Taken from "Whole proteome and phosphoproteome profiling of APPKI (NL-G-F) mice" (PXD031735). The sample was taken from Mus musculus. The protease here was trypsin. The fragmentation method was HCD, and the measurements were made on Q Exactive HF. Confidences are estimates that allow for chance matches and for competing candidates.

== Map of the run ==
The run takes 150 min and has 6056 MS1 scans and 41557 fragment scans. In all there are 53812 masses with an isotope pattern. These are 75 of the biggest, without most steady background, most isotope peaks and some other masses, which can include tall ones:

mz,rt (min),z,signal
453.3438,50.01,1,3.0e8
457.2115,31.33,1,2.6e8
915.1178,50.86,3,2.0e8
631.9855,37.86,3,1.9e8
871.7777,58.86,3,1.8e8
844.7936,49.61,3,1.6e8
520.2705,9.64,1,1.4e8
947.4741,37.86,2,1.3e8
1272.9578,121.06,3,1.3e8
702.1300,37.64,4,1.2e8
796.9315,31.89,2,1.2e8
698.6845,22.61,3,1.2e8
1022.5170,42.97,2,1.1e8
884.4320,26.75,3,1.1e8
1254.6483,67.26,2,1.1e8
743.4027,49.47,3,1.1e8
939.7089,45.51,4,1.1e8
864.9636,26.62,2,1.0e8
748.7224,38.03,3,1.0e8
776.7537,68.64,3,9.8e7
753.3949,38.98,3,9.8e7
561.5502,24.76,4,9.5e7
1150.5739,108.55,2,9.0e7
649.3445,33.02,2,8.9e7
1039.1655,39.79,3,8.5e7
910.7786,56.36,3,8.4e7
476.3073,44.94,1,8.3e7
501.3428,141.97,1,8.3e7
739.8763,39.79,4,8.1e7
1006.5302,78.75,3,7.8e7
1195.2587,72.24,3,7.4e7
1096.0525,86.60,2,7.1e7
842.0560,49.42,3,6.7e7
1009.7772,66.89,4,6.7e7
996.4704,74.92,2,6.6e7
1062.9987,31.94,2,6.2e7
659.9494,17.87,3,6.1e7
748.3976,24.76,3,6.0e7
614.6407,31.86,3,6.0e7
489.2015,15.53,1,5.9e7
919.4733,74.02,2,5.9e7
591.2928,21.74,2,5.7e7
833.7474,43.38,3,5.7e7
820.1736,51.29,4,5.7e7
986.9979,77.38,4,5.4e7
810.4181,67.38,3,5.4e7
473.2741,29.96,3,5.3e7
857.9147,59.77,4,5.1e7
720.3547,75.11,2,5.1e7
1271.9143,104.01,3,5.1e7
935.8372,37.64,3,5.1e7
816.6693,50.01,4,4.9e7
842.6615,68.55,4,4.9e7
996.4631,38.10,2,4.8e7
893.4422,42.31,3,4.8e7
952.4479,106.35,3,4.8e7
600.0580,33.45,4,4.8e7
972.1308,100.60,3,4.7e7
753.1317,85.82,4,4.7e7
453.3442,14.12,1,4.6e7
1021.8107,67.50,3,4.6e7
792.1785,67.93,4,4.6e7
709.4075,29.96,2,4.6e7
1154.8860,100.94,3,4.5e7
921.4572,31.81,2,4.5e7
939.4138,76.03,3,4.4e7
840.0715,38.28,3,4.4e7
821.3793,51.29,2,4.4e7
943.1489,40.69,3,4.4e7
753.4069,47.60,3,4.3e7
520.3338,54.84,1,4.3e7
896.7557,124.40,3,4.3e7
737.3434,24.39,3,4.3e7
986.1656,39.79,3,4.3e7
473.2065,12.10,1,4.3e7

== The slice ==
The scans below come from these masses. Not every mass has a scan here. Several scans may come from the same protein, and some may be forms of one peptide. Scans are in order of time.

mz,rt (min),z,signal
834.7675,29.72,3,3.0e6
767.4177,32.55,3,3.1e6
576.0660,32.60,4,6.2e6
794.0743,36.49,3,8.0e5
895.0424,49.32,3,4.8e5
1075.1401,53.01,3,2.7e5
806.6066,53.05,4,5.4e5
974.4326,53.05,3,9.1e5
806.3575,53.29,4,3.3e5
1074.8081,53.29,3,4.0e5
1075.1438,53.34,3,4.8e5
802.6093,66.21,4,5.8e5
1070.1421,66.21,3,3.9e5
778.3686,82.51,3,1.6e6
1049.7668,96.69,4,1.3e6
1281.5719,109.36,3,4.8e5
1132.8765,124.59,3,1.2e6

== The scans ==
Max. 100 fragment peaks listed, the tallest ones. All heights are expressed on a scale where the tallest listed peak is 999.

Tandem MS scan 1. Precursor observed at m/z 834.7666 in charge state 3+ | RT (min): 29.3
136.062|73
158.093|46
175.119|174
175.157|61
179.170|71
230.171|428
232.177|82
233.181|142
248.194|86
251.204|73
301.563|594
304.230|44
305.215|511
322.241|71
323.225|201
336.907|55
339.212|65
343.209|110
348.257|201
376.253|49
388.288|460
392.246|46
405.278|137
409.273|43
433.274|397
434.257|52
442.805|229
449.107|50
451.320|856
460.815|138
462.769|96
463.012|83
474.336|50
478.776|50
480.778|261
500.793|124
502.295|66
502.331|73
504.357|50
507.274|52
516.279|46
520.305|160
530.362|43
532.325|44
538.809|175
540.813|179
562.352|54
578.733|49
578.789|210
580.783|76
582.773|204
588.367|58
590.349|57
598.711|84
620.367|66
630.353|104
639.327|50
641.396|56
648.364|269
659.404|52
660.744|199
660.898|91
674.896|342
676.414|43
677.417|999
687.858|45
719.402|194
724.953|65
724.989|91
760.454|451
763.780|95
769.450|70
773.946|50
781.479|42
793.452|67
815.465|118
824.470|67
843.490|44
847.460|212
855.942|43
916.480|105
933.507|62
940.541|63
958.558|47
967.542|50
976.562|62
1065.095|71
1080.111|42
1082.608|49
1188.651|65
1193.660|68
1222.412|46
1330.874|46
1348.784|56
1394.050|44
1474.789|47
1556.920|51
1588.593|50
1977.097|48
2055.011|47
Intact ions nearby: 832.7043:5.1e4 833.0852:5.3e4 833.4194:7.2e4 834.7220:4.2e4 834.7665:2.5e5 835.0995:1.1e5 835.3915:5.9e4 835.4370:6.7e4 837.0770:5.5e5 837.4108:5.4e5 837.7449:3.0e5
Proposed peptides: {"[TMTpro]-QSQAQS[Phospho]K[TMTpro]PTT[Phospho]PEK[TMTpro]": 0.98}
Matched peaks: intact tag = 305.215 | y3^2+ = 339.212 | a1 = 405.278 | b1 = 433.274 | y1 = 451.320 | b2-H2O = 502.295 | b2 = 520.305 | y2-H2O = 562.352 | a3 = 620.367 | b3-H2O = 630.353 | b3 = 648.364 | y3-H2O = 659.404 | b7-H3PO4^2+ = 674.896 | y3 = 677.417 | b4 = 719.402 | y4-H3PO4 = 760.454 | b9-H3PO4^2+ = 773.946 | b5 = 847.460 | b6-H3PO4 = 916.480 | y6-H3PO4 = 958.558 | b7-H3PO4 = 1348.784

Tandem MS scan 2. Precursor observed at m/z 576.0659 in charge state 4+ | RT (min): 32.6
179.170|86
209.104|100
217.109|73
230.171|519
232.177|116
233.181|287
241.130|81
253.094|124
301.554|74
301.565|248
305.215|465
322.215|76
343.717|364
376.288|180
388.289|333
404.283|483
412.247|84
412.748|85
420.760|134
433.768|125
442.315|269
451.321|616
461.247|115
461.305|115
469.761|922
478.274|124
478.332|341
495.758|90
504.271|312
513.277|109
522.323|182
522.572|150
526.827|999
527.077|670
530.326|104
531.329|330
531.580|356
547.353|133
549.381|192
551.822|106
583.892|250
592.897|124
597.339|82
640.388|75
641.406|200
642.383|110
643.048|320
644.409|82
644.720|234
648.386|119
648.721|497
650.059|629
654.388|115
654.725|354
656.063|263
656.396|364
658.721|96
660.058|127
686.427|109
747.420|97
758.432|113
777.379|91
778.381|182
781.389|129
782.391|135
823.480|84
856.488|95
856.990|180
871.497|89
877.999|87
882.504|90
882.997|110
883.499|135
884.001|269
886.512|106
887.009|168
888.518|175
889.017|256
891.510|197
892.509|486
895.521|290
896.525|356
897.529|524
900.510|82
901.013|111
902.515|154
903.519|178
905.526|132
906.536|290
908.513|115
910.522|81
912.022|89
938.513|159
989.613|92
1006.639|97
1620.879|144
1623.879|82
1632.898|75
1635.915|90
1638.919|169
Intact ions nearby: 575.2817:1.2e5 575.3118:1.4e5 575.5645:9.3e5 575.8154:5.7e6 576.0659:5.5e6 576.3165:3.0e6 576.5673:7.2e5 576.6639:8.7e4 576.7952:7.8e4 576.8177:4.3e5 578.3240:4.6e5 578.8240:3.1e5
Proposed peptides: {"[TMTpro]-VGS[Phospho]RHDS[Phospho]TLK[TMTpro]K[TMTpro] selected as M+1": 0.40, "[TMTpro]-VGS[Phospho]RHDST[Phospho]LK[TMTpro]K[TMTpro] selected as M+1": 0.20}
These differ only in where the modification sits.
Matched peaks, assuming the first: intact tag = 305.215 | b4-H3PO4^2+ = 343.717 | a1 = 376.288 | b1 = 404.283 | b5-H3PO4^2+ = 412.247 | b5-H3PO4^2+ 13C = 412.748 | y2^2+ = 442.315 | y1 = 451.321 | b2 = 461.305 | b6-H3PO4^2+ = 469.761 | b3-H3PO4 = 530.326 | b3-H3PO4 13C = 531.329 | y4^2+ = 549.381 | y5-H3PO4^2+ = 583.892 | y6-H3PO4^2+ = 641.406 | b4-H3PO4 = 686.427 | b5-H3PO4 = 823.480 | b6-H3PO4 = 938.513

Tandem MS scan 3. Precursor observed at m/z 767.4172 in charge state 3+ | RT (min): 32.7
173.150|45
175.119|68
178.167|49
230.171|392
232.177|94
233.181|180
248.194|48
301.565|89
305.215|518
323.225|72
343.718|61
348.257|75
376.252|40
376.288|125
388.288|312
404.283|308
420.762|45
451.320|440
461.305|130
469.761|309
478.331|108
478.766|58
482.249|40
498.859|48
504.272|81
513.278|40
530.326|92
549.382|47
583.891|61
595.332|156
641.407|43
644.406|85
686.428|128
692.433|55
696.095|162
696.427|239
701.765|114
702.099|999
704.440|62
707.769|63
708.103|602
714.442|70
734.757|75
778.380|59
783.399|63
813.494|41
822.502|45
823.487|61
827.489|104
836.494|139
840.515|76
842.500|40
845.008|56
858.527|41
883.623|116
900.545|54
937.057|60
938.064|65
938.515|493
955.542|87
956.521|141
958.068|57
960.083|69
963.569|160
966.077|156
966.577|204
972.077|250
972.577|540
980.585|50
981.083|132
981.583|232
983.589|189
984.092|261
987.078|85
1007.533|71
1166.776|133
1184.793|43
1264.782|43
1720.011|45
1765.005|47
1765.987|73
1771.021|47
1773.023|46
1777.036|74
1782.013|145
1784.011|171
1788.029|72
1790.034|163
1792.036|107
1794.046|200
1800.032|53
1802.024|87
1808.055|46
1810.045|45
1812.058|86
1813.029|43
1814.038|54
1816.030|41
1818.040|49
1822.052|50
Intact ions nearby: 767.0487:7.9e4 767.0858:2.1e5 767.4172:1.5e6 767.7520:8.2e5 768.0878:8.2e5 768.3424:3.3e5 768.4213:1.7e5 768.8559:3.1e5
Proposed peptides: {"[TMTpro]-VGS[Phospho]RHDS[Phospho]TLK[TMTpro]K[TMTpro]": 0.70, "[TMTpro]-VGS[Phospho]RHDST[Phospho]LK[TMTpro]K[TMTpro]": 0.25}
These differ only in where the modification sits.
Matched peaks, assuming the first: intact tag = 305.215 | b4-H3PO4^2+ = 343.718 | a1 = 376.288 | b1 = 404.283 | y1 = 451.320 | b2 = 461.305 | b6-H3PO4^2+ = 469.761 | y3^2+ = 498.859 | b3-H3PO4 = 530.326 | y4^2+ = 549.382 | y5-H3PO4^2+ = 583.891 | y6-H3PO4^2+ = 641.407 | b4-H3PO4 = 686.428 | p-H3PO4^3+ = 734.757 | b5-H3PO4 = 823.487 | y2 = 883.623 | b6-H3PO4 = 938.515 | y5-H3PO4 = 1166.776

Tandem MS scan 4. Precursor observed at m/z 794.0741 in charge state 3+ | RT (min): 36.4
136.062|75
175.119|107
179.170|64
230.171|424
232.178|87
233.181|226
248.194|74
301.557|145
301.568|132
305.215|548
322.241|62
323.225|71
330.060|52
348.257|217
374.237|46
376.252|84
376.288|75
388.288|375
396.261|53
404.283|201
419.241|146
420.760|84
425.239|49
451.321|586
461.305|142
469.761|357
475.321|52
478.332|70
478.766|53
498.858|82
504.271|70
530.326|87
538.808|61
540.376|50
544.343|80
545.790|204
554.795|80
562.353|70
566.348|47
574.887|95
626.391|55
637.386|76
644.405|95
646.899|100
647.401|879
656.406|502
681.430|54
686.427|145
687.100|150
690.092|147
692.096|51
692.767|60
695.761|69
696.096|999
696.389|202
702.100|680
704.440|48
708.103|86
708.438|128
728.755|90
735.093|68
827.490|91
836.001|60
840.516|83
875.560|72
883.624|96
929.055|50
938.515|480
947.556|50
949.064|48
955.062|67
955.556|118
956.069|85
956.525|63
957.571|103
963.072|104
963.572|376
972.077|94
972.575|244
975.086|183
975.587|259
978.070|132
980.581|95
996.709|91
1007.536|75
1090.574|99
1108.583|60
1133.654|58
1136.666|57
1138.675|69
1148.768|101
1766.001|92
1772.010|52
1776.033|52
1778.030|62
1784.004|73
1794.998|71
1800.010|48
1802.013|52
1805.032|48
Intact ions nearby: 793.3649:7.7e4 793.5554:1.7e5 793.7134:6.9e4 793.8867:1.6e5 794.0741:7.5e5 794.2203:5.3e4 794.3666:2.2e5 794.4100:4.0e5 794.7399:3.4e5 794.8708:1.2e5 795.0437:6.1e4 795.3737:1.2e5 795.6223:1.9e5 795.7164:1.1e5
Proposed peptides: {"[TMTpro]-VGS[Phospho]RHDS[Phospho]T[Phospho]LK[TMTpro]K[TMTpro]": 0.75}
Matched peaks: intact tag = 305.215 | a1 = 376.288 | b1 = 404.283 | y1 = 451.321 | b2 = 461.305 | b6-H3PO4^2+ = 469.761 | y3^2+ = 498.858 | b3-H3PO4 = 530.326 | y4-H3PO4^2+ = 540.376 | b4-H3PO4 = 686.427 | y2 = 883.624 | b6-H3PO4 = 938.515 | y3 = 996.709

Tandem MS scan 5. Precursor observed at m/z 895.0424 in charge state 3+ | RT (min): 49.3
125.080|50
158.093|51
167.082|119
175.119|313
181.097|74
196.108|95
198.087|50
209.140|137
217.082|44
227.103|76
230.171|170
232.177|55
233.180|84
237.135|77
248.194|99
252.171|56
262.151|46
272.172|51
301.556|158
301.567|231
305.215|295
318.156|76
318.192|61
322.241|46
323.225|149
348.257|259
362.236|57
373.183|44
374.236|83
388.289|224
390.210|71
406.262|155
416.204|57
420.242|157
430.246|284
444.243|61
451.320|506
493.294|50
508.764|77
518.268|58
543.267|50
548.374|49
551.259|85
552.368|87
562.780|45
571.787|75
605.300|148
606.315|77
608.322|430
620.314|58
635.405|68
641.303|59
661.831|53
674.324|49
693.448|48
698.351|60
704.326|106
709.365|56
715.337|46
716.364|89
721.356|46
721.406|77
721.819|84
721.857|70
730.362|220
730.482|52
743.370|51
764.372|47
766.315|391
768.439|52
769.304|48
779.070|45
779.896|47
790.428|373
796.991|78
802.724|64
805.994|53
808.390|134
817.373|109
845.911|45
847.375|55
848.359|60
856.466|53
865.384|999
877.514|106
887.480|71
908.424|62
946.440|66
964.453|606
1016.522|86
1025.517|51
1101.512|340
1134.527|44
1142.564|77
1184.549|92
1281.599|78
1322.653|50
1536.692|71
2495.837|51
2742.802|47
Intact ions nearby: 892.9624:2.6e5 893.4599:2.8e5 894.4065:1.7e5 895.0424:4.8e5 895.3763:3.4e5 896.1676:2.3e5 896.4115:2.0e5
Proposed peptides: {"[+304.2071]-TSDLS[+79.9663]PEGS[+79.9663]PM[+15.9949]HVVC[+58.0055]SQQSR": 0.90}
Matched peaks: y1-NH3 = 158.093 | y1 = 175.119 | y2 = 262.151 | intact tag = 305.215 | y3-NH3 = 373.183 | y3 = 390.210 | b1 = 406.262 | b2 = 493.294 | y4 = 518.268 | y9^2+ = 551.259 | y5 = 605.300 | b3 = 608.322 | b4 = 721.406 | y6 = 766.315 | b5-H3PO4 = 790.428 | y7-H2O = 847.375 | y7-NH3 = 848.359 | y7 = 865.384 | b6-H3PO4 = 887.480 | y8-H2O = 946.440 | y8 = 964.453 | b7-H3PO4 = 1016.522 | y9 = 1101.512 | y10-CH4SO = 1184.549 | y11-CH4SO = 1281.599

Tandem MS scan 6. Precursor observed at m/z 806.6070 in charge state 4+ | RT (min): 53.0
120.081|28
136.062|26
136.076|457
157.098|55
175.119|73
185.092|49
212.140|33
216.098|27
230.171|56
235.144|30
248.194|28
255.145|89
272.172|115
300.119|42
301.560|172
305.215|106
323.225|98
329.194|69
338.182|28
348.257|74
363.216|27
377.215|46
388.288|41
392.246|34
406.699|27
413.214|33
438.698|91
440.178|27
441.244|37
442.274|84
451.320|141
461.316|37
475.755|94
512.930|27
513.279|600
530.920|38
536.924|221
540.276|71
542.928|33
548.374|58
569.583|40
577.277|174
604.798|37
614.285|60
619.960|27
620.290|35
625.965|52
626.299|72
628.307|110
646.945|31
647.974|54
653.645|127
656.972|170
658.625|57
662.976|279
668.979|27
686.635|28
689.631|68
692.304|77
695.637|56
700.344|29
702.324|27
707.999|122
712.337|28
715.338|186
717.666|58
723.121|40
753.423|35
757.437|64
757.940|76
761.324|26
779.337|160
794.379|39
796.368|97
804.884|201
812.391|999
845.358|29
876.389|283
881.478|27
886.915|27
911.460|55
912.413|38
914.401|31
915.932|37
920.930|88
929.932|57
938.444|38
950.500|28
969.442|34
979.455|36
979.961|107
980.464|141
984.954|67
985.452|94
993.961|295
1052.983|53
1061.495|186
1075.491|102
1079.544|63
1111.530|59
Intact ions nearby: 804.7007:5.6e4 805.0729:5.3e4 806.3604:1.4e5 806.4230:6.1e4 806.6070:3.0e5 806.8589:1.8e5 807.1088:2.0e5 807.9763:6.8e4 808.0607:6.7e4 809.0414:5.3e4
Proposed peptides: {"[TMTpro]-RYEQS[Phospho]EEREDYSQYVPSDGTM[Oxidation]PR selected as M+1": 0.99}
Matched peaks: immonium Y = 136.076 | y1 = 175.119 | y2-NH3 = 255.145 | y2 = 272.172 | int. PSD = 300.119 | intact tag = 305.215 | b3^2+ = 377.215 | y8-CH4SO^2+ = 406.699 | y8^2+ = 438.698 | b4^2+ = 441.244 | b1 = 461.316 | b5-H3PO4^2+ = 475.755 | y5-CH4SO = 513.279 | b6-H3PO4^2+ = 540.276 | b10^3+ = 569.583 | y5 = 577.277 | b7-H3PO4^2+ = 604.798 | y6-CH4SO = 628.307 | y6 = 692.304 | b13^3+ = 695.637 | y7-CH4SO = 715.338 | b3 = 753.423 | y7-H2O = 761.324 | y7 = 779.337 | b10-H3PO4^2+ = 804.884 | y8-CH4SO = 812.391 | b10-NH3^2+ = 845.358 | y8 = 876.389 | b4 = 881.478 | y9-CH4SO = 911.460 | b12-H3PO4^2+ = 929.932 | b5-H3PO4 = 950.500 | b13-H3PO4^2+ = 993.961 | b14-H3PO4^2+ = 1075.491 | b6-H3PO4 = 1079.544

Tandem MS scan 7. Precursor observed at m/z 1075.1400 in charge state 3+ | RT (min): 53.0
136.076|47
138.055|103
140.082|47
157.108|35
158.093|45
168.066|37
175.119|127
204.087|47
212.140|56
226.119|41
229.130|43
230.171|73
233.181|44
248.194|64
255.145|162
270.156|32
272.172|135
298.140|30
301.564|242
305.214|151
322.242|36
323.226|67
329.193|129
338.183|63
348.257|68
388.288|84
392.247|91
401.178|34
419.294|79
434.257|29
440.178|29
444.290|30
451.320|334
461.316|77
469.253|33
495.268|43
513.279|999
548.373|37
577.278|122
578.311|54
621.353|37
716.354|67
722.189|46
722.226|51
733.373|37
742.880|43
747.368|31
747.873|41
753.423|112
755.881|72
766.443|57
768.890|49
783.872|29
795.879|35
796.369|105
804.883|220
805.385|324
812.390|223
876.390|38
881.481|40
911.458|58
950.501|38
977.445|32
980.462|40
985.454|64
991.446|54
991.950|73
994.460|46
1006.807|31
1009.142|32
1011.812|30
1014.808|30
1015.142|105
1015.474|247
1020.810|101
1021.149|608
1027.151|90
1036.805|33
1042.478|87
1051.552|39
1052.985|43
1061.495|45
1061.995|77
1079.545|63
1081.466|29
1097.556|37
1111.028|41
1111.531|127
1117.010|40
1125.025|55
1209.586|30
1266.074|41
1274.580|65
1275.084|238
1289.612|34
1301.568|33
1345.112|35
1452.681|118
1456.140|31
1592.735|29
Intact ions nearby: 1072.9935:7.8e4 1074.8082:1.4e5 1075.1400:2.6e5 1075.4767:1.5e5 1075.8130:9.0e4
Proposed peptides: {"[TMTpro]-RYEQS[Phospho]EEREDYSQYVPSDGTM[Oxidation]PR selected as M+1": 0.95}
Matched peaks: immonium Y = 136.076 | y1-H2O = 157.108 | y1-NH3 = 158.093 | y1 = 175.119 | y2-NH3 = 255.145 | y2 = 272.172 | intact tag = 305.214 | b1 = 461.316 | y5-CH4SO = 513.279 | y5 = 577.278 | b9-H3PO4^2+ = 747.368 | b9-H3PO4^2+ 13C = 747.873 | b3 = 753.423 | b10-H3PO4^2+ = 804.883 | b10-H3PO4^2+ 13C = 805.385 | y8-CH4SO = 812.390 | y8 = 876.390 | b4 = 881.481 | y9-CH4SO = 911.458 | b5-H3PO4 = 950.501 | b6-H3PO4 = 1079.545 | b15-H3PO4^2+ = 1125.025 | b18-H3PO4^2+ = 1274.580 | b18-H3PO4^2+ 13C = 1275.084 | y12-CH4SO = 1289.612 | y13-CH4SO = 1452.681

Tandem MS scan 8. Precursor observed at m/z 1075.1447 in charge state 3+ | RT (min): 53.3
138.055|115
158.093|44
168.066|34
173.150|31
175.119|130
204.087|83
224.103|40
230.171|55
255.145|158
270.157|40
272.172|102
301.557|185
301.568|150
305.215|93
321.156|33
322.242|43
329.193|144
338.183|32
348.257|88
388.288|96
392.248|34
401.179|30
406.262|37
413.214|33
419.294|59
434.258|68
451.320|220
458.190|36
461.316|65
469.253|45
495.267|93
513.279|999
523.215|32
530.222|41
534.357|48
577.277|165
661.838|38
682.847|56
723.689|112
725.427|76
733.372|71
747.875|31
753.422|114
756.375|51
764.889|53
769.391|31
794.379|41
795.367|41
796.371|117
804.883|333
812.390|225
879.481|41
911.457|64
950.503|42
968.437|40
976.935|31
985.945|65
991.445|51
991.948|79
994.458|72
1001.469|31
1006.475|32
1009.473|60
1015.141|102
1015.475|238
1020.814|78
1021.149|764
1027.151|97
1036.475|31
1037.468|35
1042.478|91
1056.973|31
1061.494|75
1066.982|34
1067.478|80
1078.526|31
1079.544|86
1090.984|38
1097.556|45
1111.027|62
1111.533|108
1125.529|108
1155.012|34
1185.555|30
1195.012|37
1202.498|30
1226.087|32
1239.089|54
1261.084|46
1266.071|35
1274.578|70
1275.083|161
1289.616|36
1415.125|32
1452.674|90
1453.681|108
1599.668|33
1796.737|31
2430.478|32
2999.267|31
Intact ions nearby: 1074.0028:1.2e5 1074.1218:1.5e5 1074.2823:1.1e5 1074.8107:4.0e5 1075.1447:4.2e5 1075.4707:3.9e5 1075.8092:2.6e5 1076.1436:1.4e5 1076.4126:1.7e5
Proposed peptides: {"[TMTpro]-RYEQS[Phospho]EEREDYSQYVPSDGTM[Oxidation]PR selected as M+1": 0.75, "[TMTpro]-RYEQSEEREDYSQYVPS[Phospho]DGTM[Oxidation]PR selected as M+1": 0.10, "[TMTpro]-RYEQSEEREDYS[Phospho]QYVPSDGTM[Oxidation]PR selected as M+1": 0.05}
These differ only in where the modification sits.
Matched peaks, assuming the first: y1-NH3 = 158.093 | y1 = 175.119 | y2-NH3 = 255.145 | y2 = 272.172 | intact tag = 305.215 | b1 = 461.316 | y5-CH4SO = 513.279 | y5 = 577.277 | b8-H3PO4^2+ = 682.847 | a3 = 725.427 | b3 = 753.422 | b10-H3PO4^2+ = 804.883 | y8-CH4SO = 812.390 | y9-CH4SO = 911.457 | b5-H3PO4 = 950.503 | b6-H3PO4 = 1079.544 | b18-H3PO4^2+ = 1274.578 | b18-H3PO4^2+ 13C = 1275.083 | y12-CH4SO = 1289.616 | y13-CH4SO = 1452.674 | y13-CH4SO 13C = 1453.681

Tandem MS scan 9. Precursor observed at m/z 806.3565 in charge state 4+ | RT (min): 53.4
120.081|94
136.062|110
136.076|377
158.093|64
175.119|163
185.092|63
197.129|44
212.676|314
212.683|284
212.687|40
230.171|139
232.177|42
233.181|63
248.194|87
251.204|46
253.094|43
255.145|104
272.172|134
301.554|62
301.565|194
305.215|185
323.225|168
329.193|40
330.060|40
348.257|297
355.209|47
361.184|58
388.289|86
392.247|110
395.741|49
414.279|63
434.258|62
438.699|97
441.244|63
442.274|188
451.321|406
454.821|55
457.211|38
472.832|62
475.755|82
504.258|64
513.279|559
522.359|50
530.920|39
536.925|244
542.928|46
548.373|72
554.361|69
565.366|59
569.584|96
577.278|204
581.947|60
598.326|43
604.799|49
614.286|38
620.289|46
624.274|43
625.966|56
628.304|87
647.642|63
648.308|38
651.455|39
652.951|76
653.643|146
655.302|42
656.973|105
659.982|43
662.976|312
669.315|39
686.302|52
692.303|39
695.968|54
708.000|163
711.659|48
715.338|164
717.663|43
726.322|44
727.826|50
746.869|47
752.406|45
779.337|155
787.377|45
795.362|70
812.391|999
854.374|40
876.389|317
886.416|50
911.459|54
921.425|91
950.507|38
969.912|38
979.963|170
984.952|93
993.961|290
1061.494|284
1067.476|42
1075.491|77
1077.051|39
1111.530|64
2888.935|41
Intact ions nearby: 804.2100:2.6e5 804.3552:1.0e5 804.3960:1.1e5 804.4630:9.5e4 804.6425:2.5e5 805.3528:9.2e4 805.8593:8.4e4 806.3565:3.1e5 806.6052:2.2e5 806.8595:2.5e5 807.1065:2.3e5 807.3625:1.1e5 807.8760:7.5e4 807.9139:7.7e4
Proposed peptides: {"[TMTpro]-RYEQS[Phospho]EEREDYSQYVPSDGTM[Oxidation]PR": 0.99}
Matched peaks: immonium Y = 136.076 | y1-NH3 = 158.093 | y1 = 175.119 | y2-NH3 = 255.145 | y2 = 272.172 | intact tag = 305.215 | y3-CH4SO = 355.209 | y8^2+ = 438.699 | b4^2+ = 441.244 | b5-H3PO4^2+ = 475.755 | y5-CH4SO = 513.279 | b10^3+ = 569.584 | y5 = 577.278 | b7-H3PO4^2+ = 604.799 | y6-CH4SO = 628.304 | b12^3+ = 652.951 | y6 = 692.303 | y7-CH4SO = 715.338 | y7 = 779.337 | y8-CH4SO = 812.391 | y8 = 876.389 | b11-H3PO4^2+ = 886.416 | y9-CH4SO = 911.459 | b5-H3PO4 = 950.507 | b12-H2O^2+ = 969.912 | b13-H3PO4^2+ = 993.961 | b14-H3PO4^2+ = 1075.491

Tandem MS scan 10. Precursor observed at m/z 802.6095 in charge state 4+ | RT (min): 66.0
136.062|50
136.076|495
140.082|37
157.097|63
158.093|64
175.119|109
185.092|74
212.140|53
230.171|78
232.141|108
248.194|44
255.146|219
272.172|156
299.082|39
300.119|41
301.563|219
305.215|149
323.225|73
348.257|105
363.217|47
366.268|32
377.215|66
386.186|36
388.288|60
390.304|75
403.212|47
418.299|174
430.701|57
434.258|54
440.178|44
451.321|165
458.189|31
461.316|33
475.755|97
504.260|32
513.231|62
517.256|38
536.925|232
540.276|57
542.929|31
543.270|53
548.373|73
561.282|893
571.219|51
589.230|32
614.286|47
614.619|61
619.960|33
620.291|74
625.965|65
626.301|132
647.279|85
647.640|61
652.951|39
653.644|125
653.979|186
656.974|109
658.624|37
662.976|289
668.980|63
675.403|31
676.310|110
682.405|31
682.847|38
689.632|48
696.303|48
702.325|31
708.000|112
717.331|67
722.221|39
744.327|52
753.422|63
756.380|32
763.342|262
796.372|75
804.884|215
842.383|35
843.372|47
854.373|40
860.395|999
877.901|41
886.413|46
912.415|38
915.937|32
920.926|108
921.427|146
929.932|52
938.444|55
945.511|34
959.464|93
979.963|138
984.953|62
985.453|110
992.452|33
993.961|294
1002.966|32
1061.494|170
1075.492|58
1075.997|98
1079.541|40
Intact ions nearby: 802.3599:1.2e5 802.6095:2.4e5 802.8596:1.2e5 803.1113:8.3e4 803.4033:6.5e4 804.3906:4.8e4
Proposed peptides: {"[TMTpro]-RYEQS[Phospho]EEREDYSQYVPSDGTMPR selected as M+1": 0.99}
Matched peaks: immonium Y = 136.076 | int. PS-CO = 157.097 | y1-NH3 = 158.093 | y1 = 175.119 | int. PS = 185.092 | y2-NH3 = 255.146 | y2 = 272.172 | int. PSD = 300.119 | intact tag = 305.215 | b3^2+ = 377.215 | y3-NH3 = 386.186 | y3 = 403.212 | y8^2+ = 430.701 | int. PSDGT = 458.189 | b1 = 461.316 | b5-H3PO4^2+ = 475.755 | y4 = 504.260 | b6-H3PO4^2+ = 540.276 | y5-H2O = 543.270 | y5 = 561.282 | int. PSDGTM = 589.230 | b12^3+ = 652.951 | y6 = 676.310 | b8-H3PO4^2+ = 682.847 | b3 = 753.422 | y7 = 763.342 | b10-H3PO4^2+ = 804.884 | y8-H2O = 842.383 | y8-NH3 = 843.372 | y8 = 860.395 | b11-H3PO4^2+ = 886.413 | b12-H3PO4^2+ = 929.932 | y9 = 959.464 | b13-H3PO4^2+ = 993.961 | b14-H3PO4^2+ = 1075.492 | b14-H3PO4^2+ 13C = 1075.997 | b6-H3PO4 = 1079.541

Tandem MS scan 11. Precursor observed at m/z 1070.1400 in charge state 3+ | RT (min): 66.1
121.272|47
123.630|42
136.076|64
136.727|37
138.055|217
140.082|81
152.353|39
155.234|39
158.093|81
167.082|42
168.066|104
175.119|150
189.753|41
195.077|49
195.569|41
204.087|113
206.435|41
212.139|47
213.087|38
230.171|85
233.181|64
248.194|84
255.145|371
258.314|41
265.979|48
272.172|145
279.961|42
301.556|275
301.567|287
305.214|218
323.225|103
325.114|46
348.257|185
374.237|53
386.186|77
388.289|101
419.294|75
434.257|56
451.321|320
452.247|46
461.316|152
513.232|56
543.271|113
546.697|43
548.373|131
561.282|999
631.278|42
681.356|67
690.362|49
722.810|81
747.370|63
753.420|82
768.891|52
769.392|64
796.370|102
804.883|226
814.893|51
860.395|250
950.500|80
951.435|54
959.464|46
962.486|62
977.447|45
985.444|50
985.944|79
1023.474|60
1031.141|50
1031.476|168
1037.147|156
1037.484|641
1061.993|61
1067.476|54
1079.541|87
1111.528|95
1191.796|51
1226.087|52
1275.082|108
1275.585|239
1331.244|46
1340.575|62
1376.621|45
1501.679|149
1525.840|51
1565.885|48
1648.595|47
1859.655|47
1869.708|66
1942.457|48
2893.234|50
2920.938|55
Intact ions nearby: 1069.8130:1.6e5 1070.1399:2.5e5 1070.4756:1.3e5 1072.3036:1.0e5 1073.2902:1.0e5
Proposed peptides: {"[TMTpro]-RYEQS[Phospho]EEREDYSQ[Deamidated]YVPSDGTMPR selected as M+1": 0.90}
Matched peaks: immonium Y = 136.076 | y1-NH3 = 158.093 | y1 = 175.119 | y2-NH3 = 255.145 | y2 = 272.172 | intact tag = 305.214 | y3-NH3 = 386.186 | b1 = 461.316 | y5-H2O = 543.271 | y5 = 561.282 | b9-H3PO4^2+ = 747.370 | b3 = 753.420 | b10-H3PO4^2+ = 804.883 | y8 = 860.395 | b5-H3PO4 = 950.500 | y9 = 959.464 | p-H3PO4^3+ = 1037.147 | p-H3PO4^3+ 13C = 1037.484 | b6-H3PO4 = 1079.541 | b18-H3PO4^2+ = 1275.082 | b18-H3PO4^2+ 13C = 1275.585 | y13 = 1501.679

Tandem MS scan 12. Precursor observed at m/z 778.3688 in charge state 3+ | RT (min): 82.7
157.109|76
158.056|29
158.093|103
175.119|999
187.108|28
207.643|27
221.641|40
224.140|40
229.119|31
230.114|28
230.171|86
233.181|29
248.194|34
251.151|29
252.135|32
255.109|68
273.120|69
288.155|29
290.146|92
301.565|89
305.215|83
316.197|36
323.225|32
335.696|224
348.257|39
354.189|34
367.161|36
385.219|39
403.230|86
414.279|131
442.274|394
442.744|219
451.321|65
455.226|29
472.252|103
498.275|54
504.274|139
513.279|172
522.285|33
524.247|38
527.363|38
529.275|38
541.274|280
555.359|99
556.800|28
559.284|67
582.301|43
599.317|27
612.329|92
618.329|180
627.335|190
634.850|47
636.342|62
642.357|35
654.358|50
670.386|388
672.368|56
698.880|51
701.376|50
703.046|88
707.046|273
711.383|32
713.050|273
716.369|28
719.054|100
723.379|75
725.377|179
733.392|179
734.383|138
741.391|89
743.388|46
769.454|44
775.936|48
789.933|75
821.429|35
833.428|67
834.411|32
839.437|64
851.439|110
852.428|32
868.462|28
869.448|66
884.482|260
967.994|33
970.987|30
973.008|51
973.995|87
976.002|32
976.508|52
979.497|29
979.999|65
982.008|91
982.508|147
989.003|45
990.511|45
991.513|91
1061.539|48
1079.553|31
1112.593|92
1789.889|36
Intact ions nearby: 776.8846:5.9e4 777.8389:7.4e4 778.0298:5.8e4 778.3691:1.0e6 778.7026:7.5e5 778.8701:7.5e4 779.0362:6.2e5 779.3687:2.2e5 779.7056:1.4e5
Proposed peptides: {"[TMTpro]-HLDVDLDRQS[Phospho]LSS[Phospho]IDR": 0.90, "[TMTpro]-HLDVDLDRQS[Phospho]LS[Phospho]SIDR": 0.05}
These differ only in where the modification sits.
Matched peaks, assuming the first: y1-H2O = 157.109 | y1-NH3 = 158.093 | y1 = 175.119 | b1^2+ = 221.641 | int. LD = 229.119 | y2-NH3 = 273.120 | y2 = 290.146 | intact tag = 305.215 | b3^2+ = 335.696 | y3-H2O = 385.219 | y3 = 403.230 | a1 = 414.279 | b1 = 442.274 | b5^2+ = 442.744 | y4-H3PO4 = 472.252 | int. LDRQ = 513.279 | a2 = 527.363 | b2 = 555.359 | b7^2+ = 556.800 | y5-H3PO4 = 559.284 | b8^2+ = 634.850 | b3 = 670.386 | y6-H3PO4 = 672.368 | b9^2+ = 698.880 | b10-H3PO4^2+ = 733.392 | b4 = 769.454 | b11-H3PO4^2+ = 789.933 | b5 = 884.482 | b7 = 1112.593

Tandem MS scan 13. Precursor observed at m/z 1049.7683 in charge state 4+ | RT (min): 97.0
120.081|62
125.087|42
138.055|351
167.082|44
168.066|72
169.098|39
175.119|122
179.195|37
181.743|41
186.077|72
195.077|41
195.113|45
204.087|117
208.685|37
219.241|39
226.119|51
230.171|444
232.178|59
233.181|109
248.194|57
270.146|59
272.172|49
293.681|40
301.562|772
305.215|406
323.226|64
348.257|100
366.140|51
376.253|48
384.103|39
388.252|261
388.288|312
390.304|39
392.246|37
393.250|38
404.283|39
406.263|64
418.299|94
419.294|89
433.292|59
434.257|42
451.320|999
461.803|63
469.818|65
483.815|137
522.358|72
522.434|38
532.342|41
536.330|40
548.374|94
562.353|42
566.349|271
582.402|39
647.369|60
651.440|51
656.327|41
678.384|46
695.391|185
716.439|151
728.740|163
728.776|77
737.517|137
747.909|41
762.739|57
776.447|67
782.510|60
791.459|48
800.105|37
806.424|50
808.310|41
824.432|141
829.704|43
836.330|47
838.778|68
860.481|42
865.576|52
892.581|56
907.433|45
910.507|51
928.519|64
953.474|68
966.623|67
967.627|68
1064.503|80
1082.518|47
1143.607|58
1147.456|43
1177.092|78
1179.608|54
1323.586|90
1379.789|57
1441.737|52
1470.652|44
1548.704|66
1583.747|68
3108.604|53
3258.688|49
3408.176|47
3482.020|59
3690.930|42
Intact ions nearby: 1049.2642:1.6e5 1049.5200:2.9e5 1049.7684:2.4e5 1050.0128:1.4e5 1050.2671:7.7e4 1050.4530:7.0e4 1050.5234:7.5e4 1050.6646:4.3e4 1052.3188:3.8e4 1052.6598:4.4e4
Proposed peptides: {"[TMTpro]-K[TMTpro]GATPAEDDEDK[TMTpro]DIDLFGS[Phospho]DEEEEDK[TMTpro] selected as M+2": 0.99}
Matched peaks: immonium F = 120.081 | int. ATP = 270.146 | intact tag = 305.215 | b3^2+ = 433.292 | y1 = 451.320 | b4^2+ = 483.815 | b5^2+ = 532.342 | y2 = 566.349 | y3 = 695.391 | b1 = 737.517 | int. DK[TMTpro]DI = 776.447 | b14^3+ = 800.105 | y4-H2O = 806.424 | y4 = 824.432 | b3 = 865.576 | y5 = 953.474 | b4 = 966.623 | b4 13C = 967.627 | y6-H2O = 1064.503 | y6 = 1082.518 | y9-H3PO4 = 1323.586 | y10-H3PO4 = 1470.652 | y11-H3PO4 = 1583.747

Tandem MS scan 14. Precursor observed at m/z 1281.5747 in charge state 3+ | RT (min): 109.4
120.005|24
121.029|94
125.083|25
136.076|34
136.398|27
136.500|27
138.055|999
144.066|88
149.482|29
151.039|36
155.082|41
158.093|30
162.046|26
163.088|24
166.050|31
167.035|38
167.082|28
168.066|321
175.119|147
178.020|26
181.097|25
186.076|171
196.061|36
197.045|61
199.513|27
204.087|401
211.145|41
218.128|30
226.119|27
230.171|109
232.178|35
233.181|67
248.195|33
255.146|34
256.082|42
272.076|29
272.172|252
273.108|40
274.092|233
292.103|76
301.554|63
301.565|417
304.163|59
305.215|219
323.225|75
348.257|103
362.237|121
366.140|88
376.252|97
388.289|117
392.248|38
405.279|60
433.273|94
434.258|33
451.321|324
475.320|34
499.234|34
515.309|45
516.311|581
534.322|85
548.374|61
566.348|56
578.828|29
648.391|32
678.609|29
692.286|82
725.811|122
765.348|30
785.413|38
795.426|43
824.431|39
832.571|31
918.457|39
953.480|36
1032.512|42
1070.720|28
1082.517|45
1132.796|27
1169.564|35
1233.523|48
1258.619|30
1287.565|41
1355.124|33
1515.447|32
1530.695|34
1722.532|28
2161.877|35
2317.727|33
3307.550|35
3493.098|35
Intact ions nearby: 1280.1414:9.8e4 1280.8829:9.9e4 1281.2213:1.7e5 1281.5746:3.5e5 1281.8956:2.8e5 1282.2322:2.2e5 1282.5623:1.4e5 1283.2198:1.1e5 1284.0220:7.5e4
Proposed peptides: {"[TMTpro]-GAT[Phospho]PAEDDEDK[TMTpro]DIDLFGS[Phospho]DEEEEDK[TMTpro] selected as M+1": 0.90}
Matched peaks: intact tag = 305.215 | b1 = 362.237 | a2 = 405.279 | b2 = 433.273 | y1 = 451.321 | b3-H3PO4 = 516.311 | y2 = 566.348 | y4 = 824.431 | y5 = 953.480 | y6 = 1082.517 | b10-H3PO4 = 1287.565

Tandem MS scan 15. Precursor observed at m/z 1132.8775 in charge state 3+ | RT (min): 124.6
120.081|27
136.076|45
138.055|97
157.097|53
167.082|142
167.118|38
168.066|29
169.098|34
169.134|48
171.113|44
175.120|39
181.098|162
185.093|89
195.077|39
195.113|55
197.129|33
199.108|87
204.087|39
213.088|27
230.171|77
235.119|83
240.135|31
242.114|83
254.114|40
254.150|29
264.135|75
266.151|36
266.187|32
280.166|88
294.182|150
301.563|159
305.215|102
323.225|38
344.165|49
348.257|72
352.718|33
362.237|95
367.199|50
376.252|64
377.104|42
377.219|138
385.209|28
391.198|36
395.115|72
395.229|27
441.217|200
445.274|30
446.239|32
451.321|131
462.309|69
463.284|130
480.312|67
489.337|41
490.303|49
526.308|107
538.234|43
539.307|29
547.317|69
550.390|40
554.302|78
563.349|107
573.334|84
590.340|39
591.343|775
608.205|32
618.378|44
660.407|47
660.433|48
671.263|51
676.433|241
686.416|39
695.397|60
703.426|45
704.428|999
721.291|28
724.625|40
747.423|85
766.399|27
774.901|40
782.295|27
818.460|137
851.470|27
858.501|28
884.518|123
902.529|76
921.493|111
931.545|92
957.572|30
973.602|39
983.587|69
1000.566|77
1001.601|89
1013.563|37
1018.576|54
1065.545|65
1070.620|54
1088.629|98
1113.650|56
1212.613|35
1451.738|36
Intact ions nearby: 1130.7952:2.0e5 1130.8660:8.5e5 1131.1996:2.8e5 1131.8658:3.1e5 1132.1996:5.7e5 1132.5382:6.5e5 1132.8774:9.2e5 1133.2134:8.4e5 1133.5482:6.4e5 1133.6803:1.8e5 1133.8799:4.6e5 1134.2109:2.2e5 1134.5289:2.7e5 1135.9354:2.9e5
Proposed peptides: {"[TMTpro]-ALEEALSIQAS[Phospho]PSS[Phospho]PPAAFGSPEGVGGHLR": 0.55, "[TMTpro]-ALEEALSIQAS[Phospho]PS[Phospho]SPPAAFGSPEGVGGHLR": 0.15, "[TMTpro]-ALEEALSIQASPS[Phospho]S[Phospho]PPAAFGSPEGVGGHLR": 0.10}
These differ only in where the modification sits.
Matched peaks, assuming the first: immonium F = 120.081 | y1 = 175.120 | intact tag = 305.215 | a1 = 348.257 | b1 = 376.252 | b2 = 489.337 | y5 = 539.307 | b3 = 618.378 | y7 = 695.397 | b4 = 747.423 | y16^2+ = 774.901 | b5 = 818.460 | y9 = 921.493 | b6 = 931.545 | b7-H2O = 1000.566 | b7 = 1018.576 | y11 = 1065.545 | b8-H2O = 1113.650 | y12 = 1212.613 | y15 = 1451.738

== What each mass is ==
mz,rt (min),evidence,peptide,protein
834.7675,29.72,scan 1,[TMTpro]-QSQAQS[Phospho]K[TMTpro]PTT[Phospho]PEK[TMTpro],Arfgef2
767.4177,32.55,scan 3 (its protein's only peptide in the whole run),[TMTpro]-VGS[Phospho]RHDS[Phospho]TLK[TMTpro]K[TMTpro] (site uncertain),Slc16a7 (rests on one peptide)
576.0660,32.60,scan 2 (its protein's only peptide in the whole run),[TMTpro]-VGS[Phospho]RHDS[Phospho]TLK[TMTpro]K[TMTpro] selected as M+1 (only a guess),"Slc16a7, if the peptide is right (rests on one peptide)"
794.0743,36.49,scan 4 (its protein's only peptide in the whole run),[TMTpro]-VGS[Phospho]RHDS[Phospho]T[Phospho]LK[TMTpro]K[TMTpro] (uncertain),"Slc16a7, if the peptide is right (rests on one peptide)"
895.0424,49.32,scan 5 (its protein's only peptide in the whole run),[+304.2071]-TSDLS[+79.9663]PEGS[+79.9663]PM[+15.9949]HVVC[+58.0055]SQQSR,Scyl3 (rests on one peptide)
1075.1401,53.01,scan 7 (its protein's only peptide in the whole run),[TMTpro]-RYEQS[Phospho]EEREDYSQYVPSDGTM[Oxidation]PR selected as M+1,Rims2 (rests on one peptide)
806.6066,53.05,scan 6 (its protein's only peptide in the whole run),[TMTpro]-RYEQS[Phospho]EEREDYSQYVPSDGTM[Oxidation]PR selected as M+1,Rims2 (rests on one peptide)
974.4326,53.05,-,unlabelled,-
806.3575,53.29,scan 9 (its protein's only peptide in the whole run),[TMTpro]-RYEQS[Phospho]EEREDYSQYVPSDGTM[Oxidation]PR,Rims2 (rests on one peptide)
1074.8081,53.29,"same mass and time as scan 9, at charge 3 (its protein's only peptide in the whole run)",[TMTpro]-RYEQS[Phospho]EEREDYSQYVPSDGTM[Oxidation]PR,Rims2 (rests on one peptide)
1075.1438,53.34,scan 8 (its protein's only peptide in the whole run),[TMTpro]-RYEQS[Phospho]EEREDYSQYVPSDGTM[Oxidation]PR selected as M+1 (site uncertain),Rims2 (rests on one peptide)
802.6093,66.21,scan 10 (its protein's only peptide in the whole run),[TMTpro]-RYEQS[Phospho]EEREDYSQYVPSDGTMPR selected as M+1,Rims2 (rests on one peptide)
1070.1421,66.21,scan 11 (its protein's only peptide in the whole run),[TMTpro]-RYEQS[Phospho]EEREDYSQ[Deamidated]YVPSDGTMPR selected as M+1,Rims2 (rests on one peptide)
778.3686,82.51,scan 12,[TMTpro]-HLDVDLDRQS[Phospho]LSS[Phospho]IDR (site uncertain),Arfgef2
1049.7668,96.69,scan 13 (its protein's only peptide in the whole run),[TMTpro]-K[TMTpro]GATPAEDDEDK[TMTpro]DIDLFGS[Phospho]DEEEEDK[TMTpro] selected as M+2,Eef1d (rests on one peptide)
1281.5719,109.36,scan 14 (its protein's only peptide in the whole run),[TMTpro]-GAT[Phospho]PAEDDEDK[TMTpro]DIDLFGS[Phospho]DEEEEDK[TMTpro] selected as M+1,Eef1d (rests on one peptide)
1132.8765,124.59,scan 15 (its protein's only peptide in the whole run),[TMTpro]-ALEEALSIQAS[Phospho]PSS[Phospho]PPAAFGSPEGVGGHLR (uncertain),"Tnip1, if the peptide is right (rests on one peptide)"

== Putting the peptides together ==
- Scans 1 and 12: 2 peptides of Brefeldin A-inhibited guanine nucleotide-exchange protein 2 (Arfgef2, A2A5R2). These scans cover residues 235-247 and 1509-1524 of its 1792 residues.
- Scans 13 and 14: 2 peptides of Elongation factor 1-delta (Eef1d, P57776). These scans cover residues 144-169 of its 281 residues.